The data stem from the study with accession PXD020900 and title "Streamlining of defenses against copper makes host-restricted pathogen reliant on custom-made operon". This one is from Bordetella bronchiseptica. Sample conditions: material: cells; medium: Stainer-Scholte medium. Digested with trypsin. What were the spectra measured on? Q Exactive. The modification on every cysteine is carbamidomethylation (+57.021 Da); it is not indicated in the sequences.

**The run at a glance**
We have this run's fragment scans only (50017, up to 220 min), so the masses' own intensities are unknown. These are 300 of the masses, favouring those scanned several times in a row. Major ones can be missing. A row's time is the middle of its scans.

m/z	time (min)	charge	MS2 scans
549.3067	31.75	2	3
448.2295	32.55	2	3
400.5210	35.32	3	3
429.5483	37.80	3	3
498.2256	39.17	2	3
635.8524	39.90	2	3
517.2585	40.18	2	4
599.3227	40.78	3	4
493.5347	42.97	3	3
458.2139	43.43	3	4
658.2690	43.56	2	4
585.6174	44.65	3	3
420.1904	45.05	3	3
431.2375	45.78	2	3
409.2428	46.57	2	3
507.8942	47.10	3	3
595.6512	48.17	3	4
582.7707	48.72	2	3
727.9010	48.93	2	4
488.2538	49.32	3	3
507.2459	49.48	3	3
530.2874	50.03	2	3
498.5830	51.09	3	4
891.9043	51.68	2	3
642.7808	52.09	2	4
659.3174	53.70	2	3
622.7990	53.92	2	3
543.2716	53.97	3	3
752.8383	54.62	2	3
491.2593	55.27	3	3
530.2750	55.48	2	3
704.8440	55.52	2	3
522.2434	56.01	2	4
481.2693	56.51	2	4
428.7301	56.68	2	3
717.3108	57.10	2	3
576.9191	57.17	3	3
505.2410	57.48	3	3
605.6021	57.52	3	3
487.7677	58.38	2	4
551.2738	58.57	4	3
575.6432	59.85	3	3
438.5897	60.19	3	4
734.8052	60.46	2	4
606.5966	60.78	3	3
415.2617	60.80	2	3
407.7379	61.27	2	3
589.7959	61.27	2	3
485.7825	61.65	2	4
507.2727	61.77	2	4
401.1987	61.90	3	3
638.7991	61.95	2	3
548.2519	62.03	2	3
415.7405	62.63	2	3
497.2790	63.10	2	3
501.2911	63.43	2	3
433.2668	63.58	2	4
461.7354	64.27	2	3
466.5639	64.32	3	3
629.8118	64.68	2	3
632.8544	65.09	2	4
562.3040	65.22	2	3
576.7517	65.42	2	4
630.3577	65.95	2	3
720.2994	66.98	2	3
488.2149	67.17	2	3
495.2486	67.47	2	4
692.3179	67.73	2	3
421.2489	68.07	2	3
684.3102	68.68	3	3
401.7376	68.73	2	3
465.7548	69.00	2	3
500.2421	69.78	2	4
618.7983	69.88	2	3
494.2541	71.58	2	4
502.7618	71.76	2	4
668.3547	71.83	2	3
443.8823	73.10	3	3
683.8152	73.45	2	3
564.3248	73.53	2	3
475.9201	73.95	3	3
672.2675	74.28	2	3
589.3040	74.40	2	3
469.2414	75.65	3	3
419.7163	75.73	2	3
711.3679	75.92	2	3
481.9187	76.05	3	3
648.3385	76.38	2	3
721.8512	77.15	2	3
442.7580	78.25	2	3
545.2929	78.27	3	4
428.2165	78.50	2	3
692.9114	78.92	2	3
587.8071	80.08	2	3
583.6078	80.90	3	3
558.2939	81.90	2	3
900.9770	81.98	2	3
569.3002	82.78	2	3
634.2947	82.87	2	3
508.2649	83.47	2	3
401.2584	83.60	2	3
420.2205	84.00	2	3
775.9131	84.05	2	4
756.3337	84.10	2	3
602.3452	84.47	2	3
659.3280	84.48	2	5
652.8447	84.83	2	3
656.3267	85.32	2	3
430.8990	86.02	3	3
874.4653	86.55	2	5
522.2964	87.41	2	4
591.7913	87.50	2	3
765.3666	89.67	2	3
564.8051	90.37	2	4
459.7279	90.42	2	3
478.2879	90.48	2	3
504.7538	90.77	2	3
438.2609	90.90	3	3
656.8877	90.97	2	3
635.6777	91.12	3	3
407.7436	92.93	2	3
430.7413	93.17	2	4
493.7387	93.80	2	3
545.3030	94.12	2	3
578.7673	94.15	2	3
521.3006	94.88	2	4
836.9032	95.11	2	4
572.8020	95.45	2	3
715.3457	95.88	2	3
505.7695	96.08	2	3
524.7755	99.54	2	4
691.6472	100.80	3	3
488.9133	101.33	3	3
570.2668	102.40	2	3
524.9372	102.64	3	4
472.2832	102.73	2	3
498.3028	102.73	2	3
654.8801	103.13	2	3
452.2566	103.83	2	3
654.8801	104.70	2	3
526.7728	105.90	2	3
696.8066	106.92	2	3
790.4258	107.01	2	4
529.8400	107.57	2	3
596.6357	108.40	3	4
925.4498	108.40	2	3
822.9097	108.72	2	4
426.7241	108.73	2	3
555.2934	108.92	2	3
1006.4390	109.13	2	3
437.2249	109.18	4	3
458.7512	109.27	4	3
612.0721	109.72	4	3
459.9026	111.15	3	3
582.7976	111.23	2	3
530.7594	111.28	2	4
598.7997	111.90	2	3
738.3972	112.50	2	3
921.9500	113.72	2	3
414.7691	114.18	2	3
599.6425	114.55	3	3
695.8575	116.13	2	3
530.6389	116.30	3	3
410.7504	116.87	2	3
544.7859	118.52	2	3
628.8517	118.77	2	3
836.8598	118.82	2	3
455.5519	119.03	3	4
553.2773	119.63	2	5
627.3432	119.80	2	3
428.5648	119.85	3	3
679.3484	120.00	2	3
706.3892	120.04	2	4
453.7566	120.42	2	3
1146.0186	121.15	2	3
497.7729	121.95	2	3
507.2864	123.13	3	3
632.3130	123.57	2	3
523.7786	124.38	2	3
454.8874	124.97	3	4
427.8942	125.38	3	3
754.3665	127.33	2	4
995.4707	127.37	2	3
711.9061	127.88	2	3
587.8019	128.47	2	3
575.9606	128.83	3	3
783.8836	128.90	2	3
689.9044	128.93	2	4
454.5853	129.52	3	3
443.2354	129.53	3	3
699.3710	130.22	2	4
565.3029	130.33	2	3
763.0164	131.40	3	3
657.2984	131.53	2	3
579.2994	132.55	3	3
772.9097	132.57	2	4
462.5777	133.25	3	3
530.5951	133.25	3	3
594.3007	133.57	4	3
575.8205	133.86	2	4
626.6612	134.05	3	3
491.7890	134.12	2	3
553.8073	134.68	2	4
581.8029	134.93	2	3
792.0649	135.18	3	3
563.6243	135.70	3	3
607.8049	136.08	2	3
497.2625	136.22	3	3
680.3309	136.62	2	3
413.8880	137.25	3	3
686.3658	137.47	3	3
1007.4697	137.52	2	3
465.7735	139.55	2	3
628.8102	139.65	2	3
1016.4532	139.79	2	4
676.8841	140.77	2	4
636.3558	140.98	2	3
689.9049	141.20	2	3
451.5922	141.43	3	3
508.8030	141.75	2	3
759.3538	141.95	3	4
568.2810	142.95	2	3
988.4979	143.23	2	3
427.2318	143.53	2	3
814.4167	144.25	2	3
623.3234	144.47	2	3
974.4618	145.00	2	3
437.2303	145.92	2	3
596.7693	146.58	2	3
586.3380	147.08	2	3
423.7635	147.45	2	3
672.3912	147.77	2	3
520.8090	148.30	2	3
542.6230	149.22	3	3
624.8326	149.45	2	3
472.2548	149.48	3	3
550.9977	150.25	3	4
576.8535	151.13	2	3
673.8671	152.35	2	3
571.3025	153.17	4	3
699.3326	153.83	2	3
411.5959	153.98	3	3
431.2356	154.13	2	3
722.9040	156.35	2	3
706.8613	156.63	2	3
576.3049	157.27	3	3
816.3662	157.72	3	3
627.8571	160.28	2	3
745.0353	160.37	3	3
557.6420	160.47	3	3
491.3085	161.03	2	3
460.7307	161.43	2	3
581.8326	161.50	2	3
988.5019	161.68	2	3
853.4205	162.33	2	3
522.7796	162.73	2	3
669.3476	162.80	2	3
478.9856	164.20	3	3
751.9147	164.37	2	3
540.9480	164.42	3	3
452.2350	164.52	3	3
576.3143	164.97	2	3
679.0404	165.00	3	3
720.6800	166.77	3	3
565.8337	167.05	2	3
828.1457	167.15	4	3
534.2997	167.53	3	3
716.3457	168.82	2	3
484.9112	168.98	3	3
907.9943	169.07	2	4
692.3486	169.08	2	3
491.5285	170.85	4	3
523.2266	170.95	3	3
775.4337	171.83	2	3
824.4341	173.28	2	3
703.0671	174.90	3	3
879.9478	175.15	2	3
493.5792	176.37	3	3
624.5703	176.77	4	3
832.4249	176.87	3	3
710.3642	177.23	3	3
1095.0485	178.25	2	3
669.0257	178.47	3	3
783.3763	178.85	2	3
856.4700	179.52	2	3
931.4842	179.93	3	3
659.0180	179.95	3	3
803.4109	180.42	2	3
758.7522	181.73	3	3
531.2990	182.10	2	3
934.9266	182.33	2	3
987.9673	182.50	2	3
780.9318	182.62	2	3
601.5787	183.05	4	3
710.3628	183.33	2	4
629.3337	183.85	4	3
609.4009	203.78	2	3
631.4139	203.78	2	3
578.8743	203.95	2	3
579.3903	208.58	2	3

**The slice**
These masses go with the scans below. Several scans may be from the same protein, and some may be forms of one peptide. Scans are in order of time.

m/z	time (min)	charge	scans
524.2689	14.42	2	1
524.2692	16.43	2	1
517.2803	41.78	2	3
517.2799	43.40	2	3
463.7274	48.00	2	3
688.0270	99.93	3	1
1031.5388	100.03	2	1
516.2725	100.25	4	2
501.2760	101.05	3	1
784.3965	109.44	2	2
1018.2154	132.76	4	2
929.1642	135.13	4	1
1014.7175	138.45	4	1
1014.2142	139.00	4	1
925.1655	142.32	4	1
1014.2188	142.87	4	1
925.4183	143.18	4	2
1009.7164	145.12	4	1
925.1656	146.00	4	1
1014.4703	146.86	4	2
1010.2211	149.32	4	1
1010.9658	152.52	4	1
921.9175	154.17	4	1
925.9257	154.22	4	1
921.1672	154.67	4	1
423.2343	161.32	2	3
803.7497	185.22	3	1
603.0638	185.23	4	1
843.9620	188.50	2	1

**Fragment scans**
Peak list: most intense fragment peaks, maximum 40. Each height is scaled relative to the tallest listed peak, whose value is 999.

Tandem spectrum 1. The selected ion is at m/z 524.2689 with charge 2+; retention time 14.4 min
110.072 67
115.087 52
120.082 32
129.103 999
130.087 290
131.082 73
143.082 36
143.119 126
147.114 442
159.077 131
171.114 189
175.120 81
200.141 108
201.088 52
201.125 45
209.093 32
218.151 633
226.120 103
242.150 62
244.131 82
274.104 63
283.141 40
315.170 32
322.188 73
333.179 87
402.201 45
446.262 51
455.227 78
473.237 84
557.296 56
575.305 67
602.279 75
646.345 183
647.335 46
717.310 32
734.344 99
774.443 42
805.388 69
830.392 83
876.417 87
Peptide: TGDKAEIDAK
Confidence: 99%
Explained peaks: y1-H2O = 129.103 | y2 = 218.151 | y1 = 147.114 | y1-NH3 = 130.087 | y6 = 646.345 | b2 = 159.077 | y2-H2O = 200.141 | y3 = 333.179 | b5 = 473.237 | b8 = 830.392 | internal-DK = 244.131 | b5-H2O = 455.227 | b6 = 602.279 | a2 = 131.082 | y5 = 575.305 | b3 = 274.104 | y5-H2O = 557.296 | internal-AE = 201.088 | y4 = 446.262 | b4 = 402.201 | y2-NH3 = 201.125 | y7 = 774.443 | y3-H2O = 315.170

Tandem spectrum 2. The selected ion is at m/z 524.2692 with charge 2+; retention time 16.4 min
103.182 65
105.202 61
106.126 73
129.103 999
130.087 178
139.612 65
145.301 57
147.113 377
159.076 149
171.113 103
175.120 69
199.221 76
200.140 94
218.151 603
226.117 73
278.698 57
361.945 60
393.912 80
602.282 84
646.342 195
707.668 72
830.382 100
Same precursor as scan 1, but 2 min later. The peaks in common include scan 1's b2, b6, b8, y1, y2 and y6.
Peptide: TGDKAEIDAK
Confidence: 99%
Explained peaks: y1-H2O = 129.103 | y2 = 218.151 | y1 = 147.113 | y6 = 646.342 | y1-NH3 = 130.087 | b2 = 159.076 | b8 = 830.382 | y2-H2O = 200.140 | b6 = 602.282

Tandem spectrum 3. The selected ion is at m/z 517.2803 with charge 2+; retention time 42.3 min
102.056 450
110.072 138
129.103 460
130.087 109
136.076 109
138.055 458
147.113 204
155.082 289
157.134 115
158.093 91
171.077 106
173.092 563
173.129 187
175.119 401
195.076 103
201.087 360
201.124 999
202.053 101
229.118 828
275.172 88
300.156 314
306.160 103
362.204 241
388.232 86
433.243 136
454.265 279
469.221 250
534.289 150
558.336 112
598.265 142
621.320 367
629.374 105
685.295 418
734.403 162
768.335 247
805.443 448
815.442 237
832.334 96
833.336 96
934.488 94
Peptide: VEALSTASQK
Confidence: 99%
Explained peaks: a2 = 201.124 | b2 = 229.118 | internal-TA = 173.092 | y1-H2O = 129.103 | Imm-E = 102.056 | y8 = 805.443 | y6 = 621.320 | b3 = 300.156 | internal-TA-H2O = 155.082 | y3 = 362.204 | y1 = 147.113 | y7 = 734.403 | y5 = 534.289 | y4 = 433.243 | y1-NH3 = 130.087 | y9 = 934.488 | y2 = 275.172
Probably co-isolated: AEM[Oxidation]SEYMR (2+), giving y1 = 175.119 | b2 = 201.087 | y2 = 306.160 | y3 = 469.221 | y4 = 598.265 | y5 = 685.295 | y6 = 832.334

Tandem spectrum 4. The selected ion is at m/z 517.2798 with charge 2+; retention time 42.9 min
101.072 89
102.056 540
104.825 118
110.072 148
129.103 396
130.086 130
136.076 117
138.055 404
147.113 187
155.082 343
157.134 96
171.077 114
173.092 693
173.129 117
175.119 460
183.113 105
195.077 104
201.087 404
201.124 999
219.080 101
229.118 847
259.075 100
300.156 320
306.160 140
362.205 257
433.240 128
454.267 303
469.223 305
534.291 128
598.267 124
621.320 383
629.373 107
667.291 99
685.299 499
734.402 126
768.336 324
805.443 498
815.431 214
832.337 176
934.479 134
The same precursor as scan 3. Shared peaks include that scan's y1, y3, y4, y5, y6, y7, y8 and y9.
Peptide: VEALSTASQK
Confidence: 99%
Explained peaks: a2 = 201.124 | b2 = 229.118 | Imm-E = 102.056 | y8 = 805.443 | y1-H2O = 129.103 | y6 = 621.320 | b3 = 300.156 | y3 = 362.205 | y1 = 147.113 | y9 = 934.479 | y1-NH3 = 130.086 | y4 = 433.240 | y5 = 534.291 | y7 = 734.402 | Imm-Q = 101.072
Probably co-isolated: AEM[Oxidation]SEYMR (2+), giving y1 = 175.119 | b2 = 201.087 | y2 = 306.160 | y3 = 469.223 | y4 = 598.267 | y5 = 685.299 | y6 = 832.337

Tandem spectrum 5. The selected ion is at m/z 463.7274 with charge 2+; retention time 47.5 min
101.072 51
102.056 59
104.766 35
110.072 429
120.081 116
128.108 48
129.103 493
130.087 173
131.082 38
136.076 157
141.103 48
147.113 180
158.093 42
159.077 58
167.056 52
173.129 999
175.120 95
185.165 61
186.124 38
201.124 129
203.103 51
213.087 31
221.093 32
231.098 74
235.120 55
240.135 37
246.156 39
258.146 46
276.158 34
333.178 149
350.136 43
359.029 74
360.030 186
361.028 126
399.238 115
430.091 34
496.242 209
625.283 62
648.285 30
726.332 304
Peptide: SLTEYGEK
Confidence: 99%
Explained peaks: a2 = 173.129 | y1-H2O = 129.103 | y6 = 726.332 | y4 = 496.242 | y1 = 147.113 | y1-NH3 = 130.087 | Imm-Y = 136.076 | y3 = 333.178 | b2 = 201.124 | internal-TE = 231.098 | y5 = 625.283 | Imm-E = 102.056 | internal-TE-CO = 203.103 | y2-H2O = 258.146 | internal-EYG = 350.136 | y2 = 276.158 | internal-YG = 221.093 | internal-TE-H2O = 213.087

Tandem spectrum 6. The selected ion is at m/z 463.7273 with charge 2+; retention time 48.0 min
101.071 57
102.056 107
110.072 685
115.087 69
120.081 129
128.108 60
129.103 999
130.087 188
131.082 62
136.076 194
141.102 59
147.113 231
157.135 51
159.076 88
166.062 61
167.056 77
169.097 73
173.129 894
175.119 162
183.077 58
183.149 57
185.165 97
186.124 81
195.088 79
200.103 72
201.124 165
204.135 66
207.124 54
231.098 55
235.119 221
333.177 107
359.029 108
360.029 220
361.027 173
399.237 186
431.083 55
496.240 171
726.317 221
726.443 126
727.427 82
Same precursor as scan 5. Recurring here: scan 5's b2, y1, y3 and y4.
Peptide: SLTEYGEK
Confidence: 98%
Explained peaks: y1-H2O = 129.103 | a2 = 173.129 | y1 = 147.113 | Imm-Y = 136.076 | y1-NH3 = 130.087 | y4 = 496.240 | b2 = 201.124 | y3 = 333.177 | Imm-E = 102.056

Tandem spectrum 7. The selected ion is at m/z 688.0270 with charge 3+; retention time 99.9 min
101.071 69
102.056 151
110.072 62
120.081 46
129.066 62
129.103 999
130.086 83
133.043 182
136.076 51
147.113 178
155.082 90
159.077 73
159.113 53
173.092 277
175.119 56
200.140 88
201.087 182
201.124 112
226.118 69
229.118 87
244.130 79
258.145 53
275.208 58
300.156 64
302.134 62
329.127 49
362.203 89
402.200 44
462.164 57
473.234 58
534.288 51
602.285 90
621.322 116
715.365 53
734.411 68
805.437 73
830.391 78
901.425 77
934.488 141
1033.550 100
Compared with scan 2, the neutral mass is about 1014.54 Da heavier. Shared peaks include scan 2's b2, b6, b8 and y1.
Peptide: TGDKAEIDAKVEALSTASQK
Confidence: 99%
Explained peaks: y1-H2O = 129.103 | y3-NH3²⁺ = 173.092 | y1 = 147.113 | Imm-E = 102.056 | y9 = 934.488 | y6 = 621.322 | y10 = 1033.550 | b6 = 602.285 | y3 = 362.203 | y1-NH3 = 130.086 | b8 = 830.391 | b9 = 901.425 | b2 = 159.077 | y8 = 805.437 | Imm-Q = 101.071 | y7 = 734.411 | internal-IDA = 300.156 | b5 = 473.234 | b7 = 715.365 | y2-NH3 = 258.145 | y5 = 534.288 | b4 = 402.200

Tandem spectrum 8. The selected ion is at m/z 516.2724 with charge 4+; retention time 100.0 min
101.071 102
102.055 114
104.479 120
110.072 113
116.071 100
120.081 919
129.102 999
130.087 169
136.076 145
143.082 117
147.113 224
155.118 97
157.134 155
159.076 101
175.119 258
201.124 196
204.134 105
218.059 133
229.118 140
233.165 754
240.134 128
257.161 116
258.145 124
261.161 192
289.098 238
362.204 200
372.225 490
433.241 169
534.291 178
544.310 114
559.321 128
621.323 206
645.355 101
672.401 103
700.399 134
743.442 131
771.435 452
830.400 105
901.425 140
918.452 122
Same neutral mass as scan 7, in a different charge state and at about the same time. Shared peaks include that scan's b2, b9, y1, y3, y5 and y6.
Peptide: TGDKAEIDAKVEALSTASQK
Confidence: 90%
Explained peaks: y1-H2O = 129.102 | y1 = 147.113 | y6 = 621.323 | y3 = 362.204 | y5 = 534.291 | y1-NH3 = 130.087 | y4 = 433.241 | b9 = 901.425 | y2-NH3 = 258.145 | y2-H2O = 257.161 | Imm-E = 102.055 | Imm-Q = 101.071 | b2 = 159.076
Probably co-isolated: CGAALAALER (2+), giving y1 = 175.119 | b2 = 218.059 | b3 = 289.098 | y5 = 559.321 | y6 = 672.401 | y7 = 743.442

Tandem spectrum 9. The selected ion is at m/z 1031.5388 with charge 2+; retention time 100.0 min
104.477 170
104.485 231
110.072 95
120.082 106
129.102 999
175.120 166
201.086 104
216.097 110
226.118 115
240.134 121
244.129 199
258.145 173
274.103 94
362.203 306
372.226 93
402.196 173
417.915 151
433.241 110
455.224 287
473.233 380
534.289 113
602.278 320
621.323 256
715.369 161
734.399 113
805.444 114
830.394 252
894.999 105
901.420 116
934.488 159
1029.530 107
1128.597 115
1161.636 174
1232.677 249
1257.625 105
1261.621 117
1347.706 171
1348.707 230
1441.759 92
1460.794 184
The same neutral mass as scan 8, at another charge and at about the same time. The peaks in common include that scan's b9, y3, y4, y5 and y6.
Peptide: TGDKAEIDAKVEALSTASQK
Confidence: 99%
Explained peaks: y1-H2O = 129.102 | b5 = 473.233 | b6 = 602.278 | y3 = 362.203 | b5-H2O = 455.224 | y6 = 621.323 | b8 = 830.394 | y12 = 1232.677 | y13 M+1 = 1348.707 | internal-DK = 244.129 | y14 = 1460.794 | y11 = 1161.636 | y2-NH3 = 258.145 | b4 = 402.196 | y13 = 1347.706 | b7 = 715.369 | y9 = 934.488 | b9 = 901.420 | b11 = 1128.597 | y8 = 805.444 | y5 = 534.289 | y7 = 734.399 | internal-SQ = 216.097 | y4 = 433.241 | b10 = 1029.530 | b12 = 1257.625 | y17²⁺ = 894.999 | internal-AE = 201.086 | b3 = 274.103 | b14 = 1441.759

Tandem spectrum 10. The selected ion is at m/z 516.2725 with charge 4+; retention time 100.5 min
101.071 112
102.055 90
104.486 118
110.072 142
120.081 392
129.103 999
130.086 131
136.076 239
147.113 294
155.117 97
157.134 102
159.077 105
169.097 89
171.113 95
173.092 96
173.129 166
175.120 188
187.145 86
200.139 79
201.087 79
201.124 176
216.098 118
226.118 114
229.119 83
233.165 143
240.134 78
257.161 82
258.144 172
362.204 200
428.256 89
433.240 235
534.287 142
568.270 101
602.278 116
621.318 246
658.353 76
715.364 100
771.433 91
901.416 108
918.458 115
Same precursor as scan 8. Recurring here: that scan's b2, b9, y1, y3, y4, y5 and y6.
Peptide: TGDKAEIDAKVEALSTASQK
Confidence: 90%
Explained peaks: y1-H2O = 129.103 | y1 = 147.113 | y6 = 621.318 | y4 = 433.240 | y3 = 362.204 | y2-NH3 = 258.144 | y5 = 534.287 | y1-NH3 = 130.086 | b6 = 602.278 | Imm-Q = 101.071 | b9 = 901.416 | b2 = 159.077 | b7 = 715.364 | y3-NH3²⁺ = 173.092 | Imm-E = 102.055 | y2-H2O = 257.161

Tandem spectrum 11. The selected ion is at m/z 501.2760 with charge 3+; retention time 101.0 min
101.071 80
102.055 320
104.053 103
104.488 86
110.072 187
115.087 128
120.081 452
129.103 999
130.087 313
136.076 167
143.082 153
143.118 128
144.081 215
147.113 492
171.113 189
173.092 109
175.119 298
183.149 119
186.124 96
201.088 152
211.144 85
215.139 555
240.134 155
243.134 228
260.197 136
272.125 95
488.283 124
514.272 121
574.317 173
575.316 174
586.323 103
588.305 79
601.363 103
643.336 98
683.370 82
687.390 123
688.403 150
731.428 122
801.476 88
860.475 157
Peptide: LEAAEKESIEAAIK
Confidence: 90%
Explained peaks: y1-H2O = 129.103 | a2 = 215.139 | y1 = 147.113 | Imm-E = 102.055 | y1-NH3 = 130.087 | b2 = 243.134 | y8 = 860.475 | y2 = 260.197 | y7 = 731.428 | internal-EAA = 272.125

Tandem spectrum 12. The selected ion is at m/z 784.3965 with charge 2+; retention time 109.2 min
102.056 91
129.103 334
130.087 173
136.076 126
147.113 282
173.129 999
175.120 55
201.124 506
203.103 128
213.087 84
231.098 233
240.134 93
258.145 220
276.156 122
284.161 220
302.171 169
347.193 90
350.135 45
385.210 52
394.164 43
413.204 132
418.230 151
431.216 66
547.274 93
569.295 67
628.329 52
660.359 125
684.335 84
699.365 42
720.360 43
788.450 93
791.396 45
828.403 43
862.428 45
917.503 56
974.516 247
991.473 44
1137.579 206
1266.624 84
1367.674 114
Compared with scan 5, the neutral mass is about 641.34 Da heavier. The peaks in common include that scan's b2, y1 and y2. Shifted by that mass: that scan's y3 to 974.516 (y9 here), y4 to 1137.579 (y10 here), y5 to 1266.624 (y11 here), y6 to 1367.674 (y12 here).
Peptide: SLTEYGEKLEAAEK
Confidence: 99%
Explained peaks: a2 = 173.129 | b2 = 201.124 | y1-H2O = 129.103 | y1 = 147.113 | y9 = 974.516 | internal-TE = 231.098 | y2-H2O = 258.145 | b3-H2O = 284.161 | y10 = 1137.579 | y1-NH3 = 130.087 | b3 = 302.171 | y4 = 418.230 | b4-H2O = 413.204 | internal-TE-CO = 203.103 | Imm-Y = 136.076 | y6 = 660.359 | y2 = 276.156 | y12 = 1367.674 | y7 = 788.450 | y5 = 547.274 | Imm-E = 102.056 | y3 = 347.193 | y11 = 1266.624 | internal-TE-H2O = 213.087 | y12²⁺ = 684.335 | y10²⁺ = 569.295 | b4 = 431.216 | y8 = 917.503 | internal-LEAA = 385.210 | internal-EYG = 350.135 | internal-TEY = 394.164

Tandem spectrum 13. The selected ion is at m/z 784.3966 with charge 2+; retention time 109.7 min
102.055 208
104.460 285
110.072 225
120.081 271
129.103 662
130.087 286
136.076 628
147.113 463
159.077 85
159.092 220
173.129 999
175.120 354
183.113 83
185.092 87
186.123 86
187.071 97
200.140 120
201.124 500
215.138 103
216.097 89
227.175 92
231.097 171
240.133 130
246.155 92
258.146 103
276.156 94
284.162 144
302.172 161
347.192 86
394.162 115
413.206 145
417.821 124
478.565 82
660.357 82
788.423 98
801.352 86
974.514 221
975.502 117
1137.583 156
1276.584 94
The same precursor as scan 12. Recurring here: scan 12's b2, b3, y1, y2, y3, y6, y9 and y10.
Peptide: SLTEYGEKLEAAEK
Confidence: 99%
Explained peaks: a2 = 173.129 | y1-H2O = 129.103 | Imm-Y = 136.076 | b2 = 201.124 | y1 = 147.113 | y1-NH3 = 130.087 | y9 = 974.514 | Imm-E = 102.055 | internal-TE = 231.097 | b3 = 302.172 | y10 = 1137.583 | b4-H2O = 413.206 | b3-H2O = 284.162 | internal-TEY = 394.162 | internal-LT = 215.138 | y2-H2O = 258.146 | internal-GE = 187.071 | y2 = 276.156 | y3 = 347.192 | internal-GE-CO = 159.077 | b2-H2O = 183.113 | y6 = 660.357

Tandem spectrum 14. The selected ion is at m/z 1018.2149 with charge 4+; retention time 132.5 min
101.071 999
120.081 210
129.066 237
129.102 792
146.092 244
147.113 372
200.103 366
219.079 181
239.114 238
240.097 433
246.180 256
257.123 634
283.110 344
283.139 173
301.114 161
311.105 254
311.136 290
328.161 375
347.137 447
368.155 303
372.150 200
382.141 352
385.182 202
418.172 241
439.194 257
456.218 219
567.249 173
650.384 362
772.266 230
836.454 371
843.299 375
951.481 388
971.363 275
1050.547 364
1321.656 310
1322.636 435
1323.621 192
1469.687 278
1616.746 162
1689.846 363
Peptide: M[Oxidation]YADM[Oxidation]QAQQQAQQQQAADNAKPVDDNVVDADFKEVK
Confidence: 90%
Explained peaks: Imm-Q = 101.071 | y1-H2O = 129.102 | internal-M[Oxidation]QA = 347.137 | y24²⁺ = 1322.636 | y8 = 951.481 | internal-QAQ = 328.161 | b7 = 843.299 | y1 = 147.113 | y7 = 836.454 | y9 = 1050.547 | y15 = 1689.846 | y5 = 650.384 | b3 = 382.141 | a2 = 283.110 | b8 = 971.363 | y2 = 246.180 | b2 = 311.105 | b6 = 772.266 | internal-QAQQ = 456.218 | Imm-F = 120.081 | internal-QQQ = 385.182 | internal-AADN = 372.150 | internal-ADN = 301.114

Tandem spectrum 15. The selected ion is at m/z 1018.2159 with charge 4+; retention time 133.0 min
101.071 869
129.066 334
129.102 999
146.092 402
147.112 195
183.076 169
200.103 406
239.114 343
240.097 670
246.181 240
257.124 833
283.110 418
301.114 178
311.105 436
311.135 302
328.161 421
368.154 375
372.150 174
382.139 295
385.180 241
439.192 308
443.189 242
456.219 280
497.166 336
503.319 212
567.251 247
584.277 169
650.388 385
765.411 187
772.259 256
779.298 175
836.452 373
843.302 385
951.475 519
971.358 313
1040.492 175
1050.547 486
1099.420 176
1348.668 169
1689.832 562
Same precursor as scan 14. Recurring here: scan 14's b8, y1, y2, y5, y7, y8, y9 and y15.
Peptide: M[Oxidation]YADM[Oxidation]QAQQQAQQQQAADNAKPVDDNVVDADFKEVK
Confidence: 90%
Explained peaks: y1-H2O = 129.102 | Imm-Q = 101.071 | internal-QQ = 257.124 | y15 = 1689.832 | y8 = 951.475 | y9 = 1050.547 | b2 = 311.105 | internal-QAQ = 328.161 | a2 = 283.110 | internal-QA = 200.103 | b7 = 843.302 | y5 = 650.388 | y7 = 836.452 | b4 = 497.166 | b8 = 971.358 | b3 = 382.139 | internal-QAQQ = 456.219 | b6 = 772.259 | internal-QQQ = 385.180 | y2 = 246.181 | y4 = 503.319 | y1 = 147.112 | y6 = 765.411 | internal-ADN = 301.114 | b9 = 1099.420 | b7-CH4SO = 779.298 | internal-AADN = 372.150

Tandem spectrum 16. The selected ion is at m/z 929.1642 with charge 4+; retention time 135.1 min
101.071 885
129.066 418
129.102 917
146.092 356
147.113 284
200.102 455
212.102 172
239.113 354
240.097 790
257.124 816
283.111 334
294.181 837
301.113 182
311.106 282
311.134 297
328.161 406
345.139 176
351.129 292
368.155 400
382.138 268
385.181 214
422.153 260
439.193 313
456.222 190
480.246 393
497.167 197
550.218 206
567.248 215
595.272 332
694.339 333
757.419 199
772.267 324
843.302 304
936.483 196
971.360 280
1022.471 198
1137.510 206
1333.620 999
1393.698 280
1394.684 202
Compared with scan 14, the neutral mass is about 356.20 Da lighter. Recurring here: scan 14's b2, b3, b6, b7, b8 and y1. Moved by the same mass: that scan's y5 to 294.181 (y2 here), y7 to 480.246 (y4 here), y8 to 595.272 (y5 here), y9 to 694.339 (y6 here), y15 to 1333.620 (y12 here).
Peptide: M[Oxidation]YADM[Oxidation]QAQQQAQQQQAADNAKPVDDNVVDADFK
Confidence: 90%
Explained peaks: y12 = 1333.620 | y1-H2O = 129.102 | Imm-Q = 101.071 | y2 = 294.181 | internal-QAQ = 328.161 | y4 = 480.246 | a2 = 283.111 | y6 = 694.339 | y5 = 595.272 | b6 = 772.267 | b7 = 843.302 | y1 = 147.113 | b2 = 311.106 | b8 = 971.360 | b3 = 382.138 | internal-QQQ = 385.181 | y10 = 1137.510 | y9 = 1022.471 | b4 = 497.167 | internal-QAQQ = 456.222 | internal-ADN = 301.113

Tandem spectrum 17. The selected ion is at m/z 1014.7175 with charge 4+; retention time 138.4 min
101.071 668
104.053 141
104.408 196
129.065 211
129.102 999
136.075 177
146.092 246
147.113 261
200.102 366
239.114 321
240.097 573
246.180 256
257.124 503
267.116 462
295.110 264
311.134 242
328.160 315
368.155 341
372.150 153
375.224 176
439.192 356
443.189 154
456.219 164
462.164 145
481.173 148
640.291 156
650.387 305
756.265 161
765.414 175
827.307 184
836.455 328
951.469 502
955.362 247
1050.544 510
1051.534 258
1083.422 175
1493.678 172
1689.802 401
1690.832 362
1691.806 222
Peptide: MYADM[Oxidation]QAQQQAQQQQAADNAKPVDDNVVDADFKEVK isolated at M+2
Confidence: 25%
Alternative assignments: MYADM[Oxidation]QAQQQAQQQQAADNAKPVDDN[Deamidated]VVDADFKEVK isolated at M+1 (prob. 20%); MYADM[Oxidation]QAQQQAQQQQAADN[Deamidated]AKPVDDNVVDADFKEVK isolated at M+1 (prob. 20%); MYADM[Oxidation]QAQQQAQ[Deamidated]QQQAADNAKPVDDNVVDADFKEVK isolated at M+1 (prob. 5%)
Explained peaks under the best match: y1-H2O = 129.102 | Imm-Q = 101.071 | y9 = 1050.544 | internal-QQ = 257.124 | y8 = 951.469 | a2 = 267.116 | internal-QA = 200.102 | y7 = 836.455 | internal-QAQ = 328.160 | y5 = 650.387 | b2 = 295.110 | y1 = 147.113 | y2 = 246.180 | b8 = 955.362 | b7 = 827.307 | Imm-Y = 136.075 | y3 = 375.224 | y6 = 765.414 | b9 = 1083.422 | internal-QAQQ = 456.219 | b6 = 756.265 | internal-PVDDNV = 640.291 | internal-AADN = 372.150 | b4 = 481.173 | internal-ADM[Oxidation]Q = 462.164 | Imm-M = 104.053

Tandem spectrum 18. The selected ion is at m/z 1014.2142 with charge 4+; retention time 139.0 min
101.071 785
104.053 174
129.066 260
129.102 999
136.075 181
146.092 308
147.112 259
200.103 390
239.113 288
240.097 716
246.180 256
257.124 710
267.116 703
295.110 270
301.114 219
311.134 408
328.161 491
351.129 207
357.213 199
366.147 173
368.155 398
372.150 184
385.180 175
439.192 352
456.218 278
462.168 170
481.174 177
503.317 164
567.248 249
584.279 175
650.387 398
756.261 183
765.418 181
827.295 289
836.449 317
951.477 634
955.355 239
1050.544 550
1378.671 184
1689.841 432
Against scan 14, this peptide measures about 16.00 Da lighter. Recurring here: scan 14's y1, y2, y5, y7, y8, y9 and y15. Shifted by that mass: that scan's b2 to 295.110, b3 to 366.147, b6 to 756.261, b8 to 955.355.
Peptide: MYADM[Oxidation]QAQQQAQQQQAADNAKPVDDNVVDADFKEVK
Confidence: 90%
Explained peaks: y1-H2O = 129.102 | Imm-Q = 101.071 | internal-QQ = 257.124 | a2 = 267.116 | y8 = 951.477 | y9 = 1050.544 | internal-QAQ = 328.161 | y15 = 1689.841 | y5 = 650.387 | internal-QA = 200.103 | y7 = 836.449 | internal-QAQQ = 456.218 | b2 = 295.110 | y1 = 147.112 | y2 = 246.180 | b8 = 955.355 | internal-ADN = 301.114 | y3-H2O = 357.213 | internal-AADN = 372.150 | y12 = 1378.671 | b6 = 756.261 | Imm-Y = 136.075 | y6 = 765.418 | b4 = 481.174 | internal-QQQ = 385.180 | Imm-M = 104.053 | b3 = 366.147 | y4 = 503.317

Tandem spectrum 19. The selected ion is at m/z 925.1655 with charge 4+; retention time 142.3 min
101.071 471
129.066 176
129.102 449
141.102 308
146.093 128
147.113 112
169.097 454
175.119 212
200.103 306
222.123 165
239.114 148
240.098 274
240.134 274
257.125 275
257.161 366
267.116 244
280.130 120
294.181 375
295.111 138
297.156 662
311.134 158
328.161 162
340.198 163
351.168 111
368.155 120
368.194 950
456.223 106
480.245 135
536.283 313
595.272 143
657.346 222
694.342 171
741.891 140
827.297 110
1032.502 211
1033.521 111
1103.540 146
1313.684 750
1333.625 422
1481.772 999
Compared with scan 16, this peptide measures about 15.99 Da lighter. Recurring here: scan 16's y1, y2, y4, y5, y6 and y12. Moved by the same mass: that scan's b2 to 295.111.
Peptide: MYADM[Oxidation]QAQQQAQQQQAADNAKPVDDNVVDADFK
Confidence: 90%
Explained peaks: Imm-Q = 101.071 | y1-H2O = 129.102 | y12 = 1333.625 | y2 = 294.181 | a2 = 267.116 | y6 = 694.342 | y5 = 595.272 | b2 = 295.111 | y4 = 480.245 | y1 = 147.113

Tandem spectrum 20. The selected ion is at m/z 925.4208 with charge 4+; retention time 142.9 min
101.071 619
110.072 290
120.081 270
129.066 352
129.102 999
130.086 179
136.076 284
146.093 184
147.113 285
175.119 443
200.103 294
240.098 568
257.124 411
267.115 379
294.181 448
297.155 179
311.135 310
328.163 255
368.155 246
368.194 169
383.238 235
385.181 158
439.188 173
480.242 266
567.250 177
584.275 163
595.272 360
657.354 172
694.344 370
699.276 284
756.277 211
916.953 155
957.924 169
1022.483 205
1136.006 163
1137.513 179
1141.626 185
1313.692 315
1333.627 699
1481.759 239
Peptide: MYADM[Oxidation]QAQQQAQQQQAADNAKPVDDNVVDADFK isolated at M+1
Confidence: 55%
Alternative assignments: M[Oxidation]YADMQAQQQAQQQQAADNAKPVDDNVVDADFK isolated at M+1 (prob. 30%)
Explained peaks under the best match: y1-H2O = 129.102 | y12 = 1333.627 | Imm-Q = 101.071 | y2 = 294.181 | a2 = 267.115 | y6 = 694.344 | y5 = 595.272 | y1 = 147.113 | Imm-Y = 136.076 | Imm-F = 120.081 | y4 = 480.242 | internal-QAQ = 328.163 | b6 = 756.277 | y9 = 1022.483 | y1-NH3 = 130.086 | y10 = 1137.513 | internal-QQQ = 385.181 | y17²⁺ = 916.953

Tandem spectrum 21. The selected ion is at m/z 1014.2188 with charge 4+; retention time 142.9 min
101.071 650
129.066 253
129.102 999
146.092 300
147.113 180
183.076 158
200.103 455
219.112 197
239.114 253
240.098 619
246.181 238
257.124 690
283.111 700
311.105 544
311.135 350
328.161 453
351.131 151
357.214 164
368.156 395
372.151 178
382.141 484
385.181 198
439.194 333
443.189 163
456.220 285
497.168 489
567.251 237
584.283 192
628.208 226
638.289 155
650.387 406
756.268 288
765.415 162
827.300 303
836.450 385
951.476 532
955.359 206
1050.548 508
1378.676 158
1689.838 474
Same precursor as scan 18, but 4 min later. A modification may sit on another residue here, which would move the fragments between the two sites. The peaks in common include that scan's y2, y5, y6, y7, y8, y9, y12 and y15.
Peptide: M[Oxidation]YADMQAQQQAQQQQAADNAKPVDDNVVDADFKEVK
Confidence: 90%
Explained peaks: y1-H2O = 129.102 | a2 = 283.111 | internal-QQ = 257.124 | Imm-Q = 101.071 | b2 = 311.105 | y8 = 951.476 | y9 = 1050.548 | b4 = 497.168 | b3 = 382.141 | y15 = 1689.838 | internal-QA = 200.103 | internal-QAQ = 328.161 | y5 = 650.387 | y7 = 836.450 | b7 = 827.300 | b6 = 756.268 | internal-QAQQ = 456.220 | y2 = 246.181 | b5 = 628.208 | b8 = 955.359 | internal-QQQ = 385.181 | y1 = 147.113 | internal-AADN = 372.151 | y3-H2O = 357.214 | y6 = 765.415 | y12 = 1378.676

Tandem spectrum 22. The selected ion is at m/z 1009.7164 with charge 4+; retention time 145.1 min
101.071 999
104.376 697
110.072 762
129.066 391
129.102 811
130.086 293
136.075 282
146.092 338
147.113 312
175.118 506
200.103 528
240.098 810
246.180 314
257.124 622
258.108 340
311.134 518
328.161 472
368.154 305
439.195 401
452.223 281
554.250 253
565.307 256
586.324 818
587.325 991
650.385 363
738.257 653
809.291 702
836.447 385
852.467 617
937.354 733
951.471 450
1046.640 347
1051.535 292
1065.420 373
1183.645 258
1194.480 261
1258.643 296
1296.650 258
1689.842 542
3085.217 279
Peptide: M[Oxidation]YAD[Dehydrated]MQAQQQAQQQQAADNAKPVDDNVVDADFKEVK
Confidence: 25%
Alternative assignments: MYAD[Dehydrated]M[Oxidation]QAQQQAQQQQAADNAKPVDDNVVDADFKEVK (prob. 15%)
Explained peaks under the best match: Imm-Q = 101.071 | y1-H2O = 129.102 | b8 = 937.354 | b7 = 809.291 | b6 = 738.257 | y15 = 1689.842 | internal-QAQ = 328.161 | y8 = 951.471 | y7 = 836.447 | b9 = 1065.420 | y5 = 650.385 | internal-AAD = 258.108 | y2 = 246.180 | y1 = 147.113 | y1-NH3 = 130.086 | Imm-Y = 136.075

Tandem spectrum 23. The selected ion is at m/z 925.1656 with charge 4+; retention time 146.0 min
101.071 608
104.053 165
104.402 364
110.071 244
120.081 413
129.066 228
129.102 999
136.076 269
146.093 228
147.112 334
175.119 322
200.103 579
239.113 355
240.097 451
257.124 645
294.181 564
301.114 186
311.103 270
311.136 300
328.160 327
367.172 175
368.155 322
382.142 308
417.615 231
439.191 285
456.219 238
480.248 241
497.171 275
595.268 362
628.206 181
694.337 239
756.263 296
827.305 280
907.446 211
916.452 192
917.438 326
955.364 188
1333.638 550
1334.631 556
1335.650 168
Same precursor as scan 19, but 4 min later. A modification may sit on another residue here, which would move the fragments between the two sites. Shared peaks include scan 19's y1, y2, y4, y5, y6 and y12.
Peptide: M[Oxidation]YADMQAQQQAQQQQAADNAKPVDDNVVDADFK
Confidence: 90%
Explained peaks: y1-H2O = 129.102 | Imm-Q = 101.071 | y2 = 294.181 | y12 M+1 = 1334.631 | y12 = 1333.638 | Imm-F = 120.081 | y5 = 595.268 | y1 = 147.112 | internal-QAQ = 328.160 | b3 = 382.142 | b6 = 756.263 | b7 = 827.305 | b4 = 497.171 | b2 = 311.103 | Imm-Y = 136.076 | y4 = 480.248 | y6 = 694.337 | internal-QAQQ = 456.219 | y8 = 907.446 | b8 = 955.364 | internal-ADN = 301.114 | b5 = 628.206 | Imm-M = 104.053

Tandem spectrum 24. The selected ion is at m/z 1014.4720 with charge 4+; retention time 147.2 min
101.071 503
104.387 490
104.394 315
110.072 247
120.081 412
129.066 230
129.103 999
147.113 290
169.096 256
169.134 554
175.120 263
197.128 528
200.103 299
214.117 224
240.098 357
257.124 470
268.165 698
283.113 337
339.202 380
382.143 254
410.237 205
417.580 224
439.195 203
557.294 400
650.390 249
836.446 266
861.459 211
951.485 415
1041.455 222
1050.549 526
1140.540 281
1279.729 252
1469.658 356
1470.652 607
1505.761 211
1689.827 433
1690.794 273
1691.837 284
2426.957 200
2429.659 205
Peptide: M[Oxidation]YADMQAQQQAQQQQAADNAKPVDDNVVDADFKEVK isolated at M+1
Confidence: 40%
Alternative assignments: MYADM[Oxidation]QAQQQAQQQQAADNAKPVDDNVVDADFKEVK isolated at M+1 (prob. 10%)
Explained peaks under the best match: y1-H2O = 129.103 | y9 = 1050.549 | Imm-Q = 101.071 | y15 = 1689.827 | y8 = 951.485 | Imm-F = 120.081 | a2 = 283.113 | y1 = 147.113 | y7 = 836.446 | b3 = 382.143 | y5 = 650.390

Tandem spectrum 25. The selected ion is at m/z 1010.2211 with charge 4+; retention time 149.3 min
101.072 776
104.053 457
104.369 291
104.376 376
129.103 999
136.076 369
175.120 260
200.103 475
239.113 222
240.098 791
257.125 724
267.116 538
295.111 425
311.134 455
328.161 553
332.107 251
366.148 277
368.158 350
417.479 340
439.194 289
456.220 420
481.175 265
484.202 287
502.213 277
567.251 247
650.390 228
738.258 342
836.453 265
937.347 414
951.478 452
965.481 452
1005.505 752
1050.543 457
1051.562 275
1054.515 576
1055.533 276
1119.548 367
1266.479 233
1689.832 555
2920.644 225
Relative to scan 18, the neutral mass is about 15.97 Da lighter. Shared peaks include scan 18's b2, b3, b4, y5, y7, y8, y9 and y15.
Peptide: MYADMQAQQQAQQQQAADNAKPVDDNVVDADFKEVK
Confidence: 60%
Explained peaks: y1-H2O = 129.103 | Imm-Q = 101.072 | y15 = 1689.832 | internal-QAQ = 328.161 | a2 = 267.116 | Imm-M = 104.053 | y9 = 1050.543 | y8 = 951.478 | b2 = 295.111 | internal-QAQQ = 456.220 | Imm-Y = 136.076 | b3 = 366.148 | y7 = 836.453 | b4 = 481.175 | y5 = 650.390

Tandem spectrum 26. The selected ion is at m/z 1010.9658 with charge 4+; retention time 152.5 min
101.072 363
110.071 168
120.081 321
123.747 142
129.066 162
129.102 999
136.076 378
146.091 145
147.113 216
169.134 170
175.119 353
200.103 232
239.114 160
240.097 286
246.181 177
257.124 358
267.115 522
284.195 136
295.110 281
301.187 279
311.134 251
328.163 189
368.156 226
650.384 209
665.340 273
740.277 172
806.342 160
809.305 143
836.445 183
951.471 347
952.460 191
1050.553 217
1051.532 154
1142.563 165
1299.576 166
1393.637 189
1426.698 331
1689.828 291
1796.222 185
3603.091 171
Peptide: MYADMQAQQQAQQQQAADN[Deamidated]AKPVDDNVVDADFKEVK isolated at M+2
Confidence: 30%
Alternative assignments: MYADMQAQQ[Deamidated]QAQQQQAADNAKPVDDNVVDADFKEVK isolated at M+2 (prob. 5%); MYADMQAQQQAQ[Deamidated]QQQAADNAKPVDDNVVDADFKEVK isolated at M+2 (prob. 5%); MYADMQAQQQAQQQQAADNAKPVDDNVVDADFKEVK isolated at M+3 (prob. 5%)
Explained peaks under the best match: y1-H2O = 129.102 | a2 = 267.115 | Imm-Y = 136.076 | Imm-Q = 101.072 | y8 = 951.471 | Imm-F = 120.081 | y15 = 1689.828 | b2 = 295.110 | y9 = 1050.553 | y1 = 147.113 | y5 = 650.384 | internal-QAQ = 328.163 | y7 = 836.445 | y2 = 246.181 | b6 = 740.277

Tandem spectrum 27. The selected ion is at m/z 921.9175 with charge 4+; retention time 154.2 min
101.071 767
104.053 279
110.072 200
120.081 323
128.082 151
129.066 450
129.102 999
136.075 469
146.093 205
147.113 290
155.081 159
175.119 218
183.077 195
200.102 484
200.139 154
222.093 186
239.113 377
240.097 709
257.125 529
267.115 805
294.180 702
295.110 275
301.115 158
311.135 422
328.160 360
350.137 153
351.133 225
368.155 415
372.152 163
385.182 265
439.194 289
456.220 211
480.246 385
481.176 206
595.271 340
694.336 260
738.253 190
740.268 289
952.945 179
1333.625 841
Peptide: MYADMQAQQQAQQQQAADN[Deamidated]AKPVDDNVVDADFK isolated at M+2
Confidence: 75%
Explained peaks: y1-H2O = 129.102 | y12 = 1333.625 | a2 = 267.115 | Imm-Q = 101.071 | y2 = 294.180 | Imm-Y = 136.075 | y4 = 480.246 | internal-QAQ = 328.160 | y5 = 595.271 | Imm-F = 120.081 | y1 = 147.113 | b6 = 740.268 | Imm-M = 104.053 | b2 = 295.110 | internal-QQQ = 385.182 | y6 = 694.336 | internal-QAQQ = 456.220 | b4 = 481.176 | y18²⁺ = 952.945 | internal-YAD = 350.137

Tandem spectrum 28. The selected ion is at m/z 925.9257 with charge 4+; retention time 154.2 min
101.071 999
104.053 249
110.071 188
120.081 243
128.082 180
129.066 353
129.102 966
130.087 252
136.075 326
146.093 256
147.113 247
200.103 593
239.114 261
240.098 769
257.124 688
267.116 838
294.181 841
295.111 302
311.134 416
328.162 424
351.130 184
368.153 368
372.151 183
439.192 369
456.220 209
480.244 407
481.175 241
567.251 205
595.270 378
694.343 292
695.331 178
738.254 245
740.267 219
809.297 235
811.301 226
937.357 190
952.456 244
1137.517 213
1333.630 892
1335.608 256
Peptide: MYADM[Oxidation]QAQQQAQQQQAADNAKPVDDNVVDADFK isolated at M+3
Confidence: 80%
Explained peaks: Imm-Q = 101.071 | y1-H2O = 129.102 | y12 = 1333.630 | y2 = 294.181 | a2 = 267.116 | internal-QQ = 257.124 | internal-QA = 200.103 | internal-QAQ = 328.162 | y4 = 480.244 | y5 = 595.270 | Imm-Y = 136.075 | b2 = 295.111 | y6 = 694.343 | y1-NH3 = 130.087 | Imm-M = 104.053 | y1 = 147.113 | b6-H2O = 738.254 | y18²⁺ = 952.456 | Imm-F = 120.081 | b4 = 481.175 | b7-H2O = 809.297 | y10 = 1137.517 | internal-QAQQ = 456.220 | b8-H2O = 937.357 | internal-AADN = 372.151

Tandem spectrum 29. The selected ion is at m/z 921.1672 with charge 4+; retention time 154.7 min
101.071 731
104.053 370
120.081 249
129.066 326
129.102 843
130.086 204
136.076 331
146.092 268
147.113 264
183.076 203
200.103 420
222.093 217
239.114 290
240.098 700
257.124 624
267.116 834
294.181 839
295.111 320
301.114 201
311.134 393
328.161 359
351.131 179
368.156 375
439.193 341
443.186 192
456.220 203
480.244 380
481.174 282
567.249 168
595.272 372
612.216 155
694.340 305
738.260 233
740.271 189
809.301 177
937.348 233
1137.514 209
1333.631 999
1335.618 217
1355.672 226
Compared with scan 19, this peptide measures about 15.99 Da lighter. The peaks in common include that scan's b2, y1, y2, y4, y5, y6 and y12.
Peptide: MYADMQAQQQAQQQQAADNAKPVDDNVVDADFK
Confidence: 90%
Explained peaks: y12 = 1333.631 | y1-H2O = 129.102 | y2 = 294.181 | a2 = 267.116 | Imm-Q = 101.071 | internal-QQ = 257.124 | internal-QA = 200.103 | y4 = 480.244 | y5 = 595.272 | Imm-M = 104.053 | internal-QAQ = 328.161 | Imm-Y = 136.076 | b2 = 295.111 | y6 = 694.340 | b4 = 481.174 | y1 = 147.113 | Imm-F = 120.081 | y10 = 1137.514 | y1-NH3 = 130.086 | internal-QAQQ = 456.220 | internal-ADN = 301.114 | b6 = 740.271 | b5 = 612.216

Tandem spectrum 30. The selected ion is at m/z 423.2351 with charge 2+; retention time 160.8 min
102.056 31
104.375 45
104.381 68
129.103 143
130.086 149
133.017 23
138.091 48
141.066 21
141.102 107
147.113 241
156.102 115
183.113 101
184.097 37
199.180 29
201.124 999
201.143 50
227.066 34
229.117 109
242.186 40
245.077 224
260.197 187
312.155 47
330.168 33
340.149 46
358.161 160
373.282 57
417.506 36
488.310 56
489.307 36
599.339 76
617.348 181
Peptide: DLEDILK
Confidence: 99%
Explained peaks: a2 = 201.124 | y1 = 147.113 | internal-ED = 245.077 | y2 = 260.197 | y5 = 617.348 | b3 = 358.161 | y1-NH3 = 130.086 | y1-H2O = 129.103 | b2 = 229.117 | y5-H2O = 599.339 | y3 = 373.282 | y4 = 488.310 | b3-H2O = 340.149 | y2-H2O = 242.186 | internal-ED-H2O = 227.066 | a3 = 330.168 | Imm-E = 102.056

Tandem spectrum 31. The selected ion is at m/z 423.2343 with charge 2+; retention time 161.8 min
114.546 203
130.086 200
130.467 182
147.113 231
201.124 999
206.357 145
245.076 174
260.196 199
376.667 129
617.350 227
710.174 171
Same precursor as scan 30. Recurring here: that scan's y1, y2 and y5.
Peptide: DLEDILK
Confidence: 95%
Explained peaks: a2 = 201.124 | y1 = 147.113 | y5 = 617.350 | y1-NH3 = 130.086 | y2 = 260.196 | internal-ED = 245.076

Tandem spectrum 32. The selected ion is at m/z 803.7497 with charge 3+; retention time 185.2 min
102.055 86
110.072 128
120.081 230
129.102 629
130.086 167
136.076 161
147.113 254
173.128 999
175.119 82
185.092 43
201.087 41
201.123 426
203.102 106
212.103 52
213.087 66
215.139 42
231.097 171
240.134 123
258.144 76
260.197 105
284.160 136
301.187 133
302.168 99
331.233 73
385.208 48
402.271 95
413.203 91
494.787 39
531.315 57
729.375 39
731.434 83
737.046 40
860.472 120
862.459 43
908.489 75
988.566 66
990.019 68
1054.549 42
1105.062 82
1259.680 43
Against scan 13, the neutral mass is about 841.45 Da heavier. The peaks in common include scan 13's b2, b3 and y1.
Peptide: SLTEYGEKLEAAEKESIEAAIK
Confidence: 99%
Explained peaks: a2 = 173.128 | y1-H2O = 129.102 | b2 = 201.123 | y1 = 147.113 | internal-TE = 231.097 | y1-NH3 = 130.086 | Imm-Y = 136.076 | b3-H2O = 284.160 | internal-EK-H2O = 240.134 | y8 = 860.472 | internal-TE-CO = 203.102 | y2 = 260.197 | b3 = 302.168 | y4 = 402.271 | b4-H2O = 413.203 | Imm-E = 102.055 | y7 = 731.434 | y20²⁺ = 1105.062 | internal-EK = 258.144 | y17²⁺ = 908.489 | y3 = 331.233 | y18²⁺ = 990.019 | internal-TE-H2O = 213.087 | y9 = 988.566 | y5 = 531.315 | internal-LEAA = 385.208 | y12 = 1259.680 | y19²⁺ = 1054.549 | internal-LT = 215.139 | internal-EA = 201.087 | y20³⁺ = 737.046 | y9²⁺ = 494.787

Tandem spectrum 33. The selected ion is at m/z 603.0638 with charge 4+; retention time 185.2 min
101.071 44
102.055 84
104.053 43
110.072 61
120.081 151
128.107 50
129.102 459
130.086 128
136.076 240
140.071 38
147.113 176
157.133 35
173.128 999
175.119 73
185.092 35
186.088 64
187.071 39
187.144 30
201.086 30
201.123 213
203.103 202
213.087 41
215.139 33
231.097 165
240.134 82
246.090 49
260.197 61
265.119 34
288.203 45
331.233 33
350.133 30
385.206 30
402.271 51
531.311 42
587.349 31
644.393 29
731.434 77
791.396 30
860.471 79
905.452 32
Same neutral mass as scan 32, at another charge and at about the same time. Shared peaks include scan 32's b2, y1, y2, y3, y4, y5, y7 and y8.
Peptide: SLTEYGEKLEAAEKESIEAAIK
Confidence: 90%
Explained peaks: a2 = 173.128 | y1-H2O = 129.102 | Imm-Y = 136.076 | b2 = 201.123 | internal-TE-CO = 203.103 | y1 = 147.113 | internal-TE = 231.097 | y1-NH3 = 130.086 | Imm-E = 102.055 | y8 = 860.471 | y7 = 731.434 | y2 = 260.197 | y4 = 402.271 | y5 = 531.311 | internal-TE-H2O = 213.087 | internal-GE = 187.071 | internal-LT = 215.139 | y3 = 331.233 | internal-LEAA = 385.206 | internal-EA = 201.086 | internal-EYG = 350.133 | internal-LT-CO = 187.144 | y6 = 644.393

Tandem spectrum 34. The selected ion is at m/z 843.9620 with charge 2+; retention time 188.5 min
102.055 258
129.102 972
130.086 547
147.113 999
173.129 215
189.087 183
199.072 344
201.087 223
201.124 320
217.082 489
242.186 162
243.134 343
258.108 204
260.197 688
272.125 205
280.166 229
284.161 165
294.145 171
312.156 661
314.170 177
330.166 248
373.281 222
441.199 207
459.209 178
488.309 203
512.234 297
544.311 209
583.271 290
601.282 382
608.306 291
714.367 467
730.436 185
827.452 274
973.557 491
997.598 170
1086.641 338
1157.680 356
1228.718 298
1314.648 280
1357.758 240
Compared with scan 30, this peptide measures about 841.45 Da heavier. Recurring here: that scan's y1, y2, y3 and y4.
Peptide: ESIEAAIKDLEDILK
Confidence: 99%
Explained peaks: y1 = 147.113 | y1-H2O = 129.102 | y2 = 260.197 | b3-H2O = 312.156 | y1-NH3 = 130.086 | y8 = 973.557 | b2 = 217.082 | b7 = 714.367 | b6 = 601.282 | y10 = 1157.680 | b2-H2O = 199.072 | internal-IE = 243.134 | y9 = 1086.641 | internal-SI = 201.124 | y11 = 1228.718 | b5-H2O = 512.234 | b6-H2O = 583.271 | b12 = 1314.648 | y7-H2O = 827.452 | a1 = 102.055 | b3 = 330.166 | y12 = 1357.758 | internal-EA = 201.087 | y3 = 373.281 | internal-SI-CO = 173.129 | b4-H2O = 441.199 | internal-EAA = 272.125 | y4 = 488.309 | y6 = 730.436 | a2 = 189.087 | b4 = 459.209 | internal-IEA = 314.170 | y2-H2O = 242.186

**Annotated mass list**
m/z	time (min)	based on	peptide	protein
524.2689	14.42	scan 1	TGDKAEIDAK	dnaK
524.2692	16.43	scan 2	TGDKAEIDAK	dnaK
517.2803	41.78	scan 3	VEALSTASQK	dnaK
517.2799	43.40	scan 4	VEALSTASQK	dnaK
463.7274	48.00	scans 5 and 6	SLTEYGEK	dnaK
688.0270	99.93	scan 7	TGDKAEIDAKVEALSTASQK	dnaK
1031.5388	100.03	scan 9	TGDKAEIDAKVEALSTASQK	dnaK
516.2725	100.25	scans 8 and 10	TGDKAEIDAKVEALSTASQK	dnaK
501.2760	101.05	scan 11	LEAAEKESIEAAIK	dnaK
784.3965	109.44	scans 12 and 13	SLTEYGEKLEAAEK	dnaK
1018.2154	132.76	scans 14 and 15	M[Oxidation]YADM[Oxidation]QAQQQAQQQQAADNAKPVDDNVVDADFKEVK	dnaK
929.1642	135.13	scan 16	M[Oxidation]YADM[Oxidation]QAQQQAQQQQAADNAKPVDDNVVDADFK	dnaK
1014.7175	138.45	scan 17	MYADM[Oxidation]QAQQQAQQQQAADNAKPVDDNVVDADFKEVK isolated at M+2 (only a guess)	dnaK, if the peptide is right
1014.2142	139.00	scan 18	MYADM[Oxidation]QAQQQAQQQQAADNAKPVDDNVVDADFKEVK	dnaK
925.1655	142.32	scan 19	MYADM[Oxidation]QAQQQAQQQQAADNAKPVDDNVVDADFK	dnaK
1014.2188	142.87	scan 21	M[Oxidation]YADMQAQQQAQQQQAADNAKPVDDNVVDADFKEVK	dnaK
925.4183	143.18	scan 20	MYADM[Oxidation]QAQQQAQQQQAADNAKPVDDNVVDADFK isolated at M+1 (site uncertain)	dnaK
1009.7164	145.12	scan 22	M[Oxidation]YAD[Dehydrated]MQAQQQAQQQQAADNAKPVDDNVVDADFKEVK (only a guess)	dnaK, if the peptide is right
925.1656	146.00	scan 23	M[Oxidation]YADMQAQQQAQQQQAADNAKPVDDNVVDADFK	dnaK
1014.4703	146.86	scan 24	M[Oxidation]YADMQAQQQAQQQQAADNAKPVDDNVVDADFKEVK isolated at M+1 (only a guess)	dnaK, if the peptide is right
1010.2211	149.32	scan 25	MYADMQAQQQAQQQQAADNAKPVDDNVVDADFKEVK (uncertain)	dnaK, if the peptide is right
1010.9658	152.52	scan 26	MYADMQAQQQAQQQQAADN[Deamidated]AKPVDDNVVDADFKEVK isolated at M+2 (only a guess)	dnaK, if the peptide is right
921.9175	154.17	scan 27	MYADMQAQQQAQQQQAADN[Deamidated]AKPVDDNVVDADFK isolated at M+2 (uncertain)	dnaK, if the peptide is right
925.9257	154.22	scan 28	MYADM[Oxidation]QAQQQAQQQQAADNAKPVDDNVVDADFK isolated at M+3 (uncertain)	dnaK, if the peptide is right
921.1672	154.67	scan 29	MYADMQAQQQAQQQQAADNAKPVDDNVVDADFK	dnaK
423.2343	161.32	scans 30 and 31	DLEDILK	dnaK
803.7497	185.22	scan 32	SLTEYGEKLEAAEKESIEAAIK	dnaK
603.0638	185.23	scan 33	SLTEYGEKLEAAEKESIEAAIK	dnaK
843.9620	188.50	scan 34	ESIEAAIKDLEDILK	dnaK

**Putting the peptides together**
- Scans 1, 2, 3, 4, 5, 6, 7, 8, 9, 10, 11, 12, 13, 14, 15, 16, 18, 19, 20, 21, 23, 29, 30, 31, 32, 33 and 34: 11 peptides of Chaperone protein DnaK (dnaK, Q7WGI4). These scans cover residues 550-598 and 603-638 of its 641 residues. Scans 17, 22, 24, 25, 26, 27 and 28 may belong here too.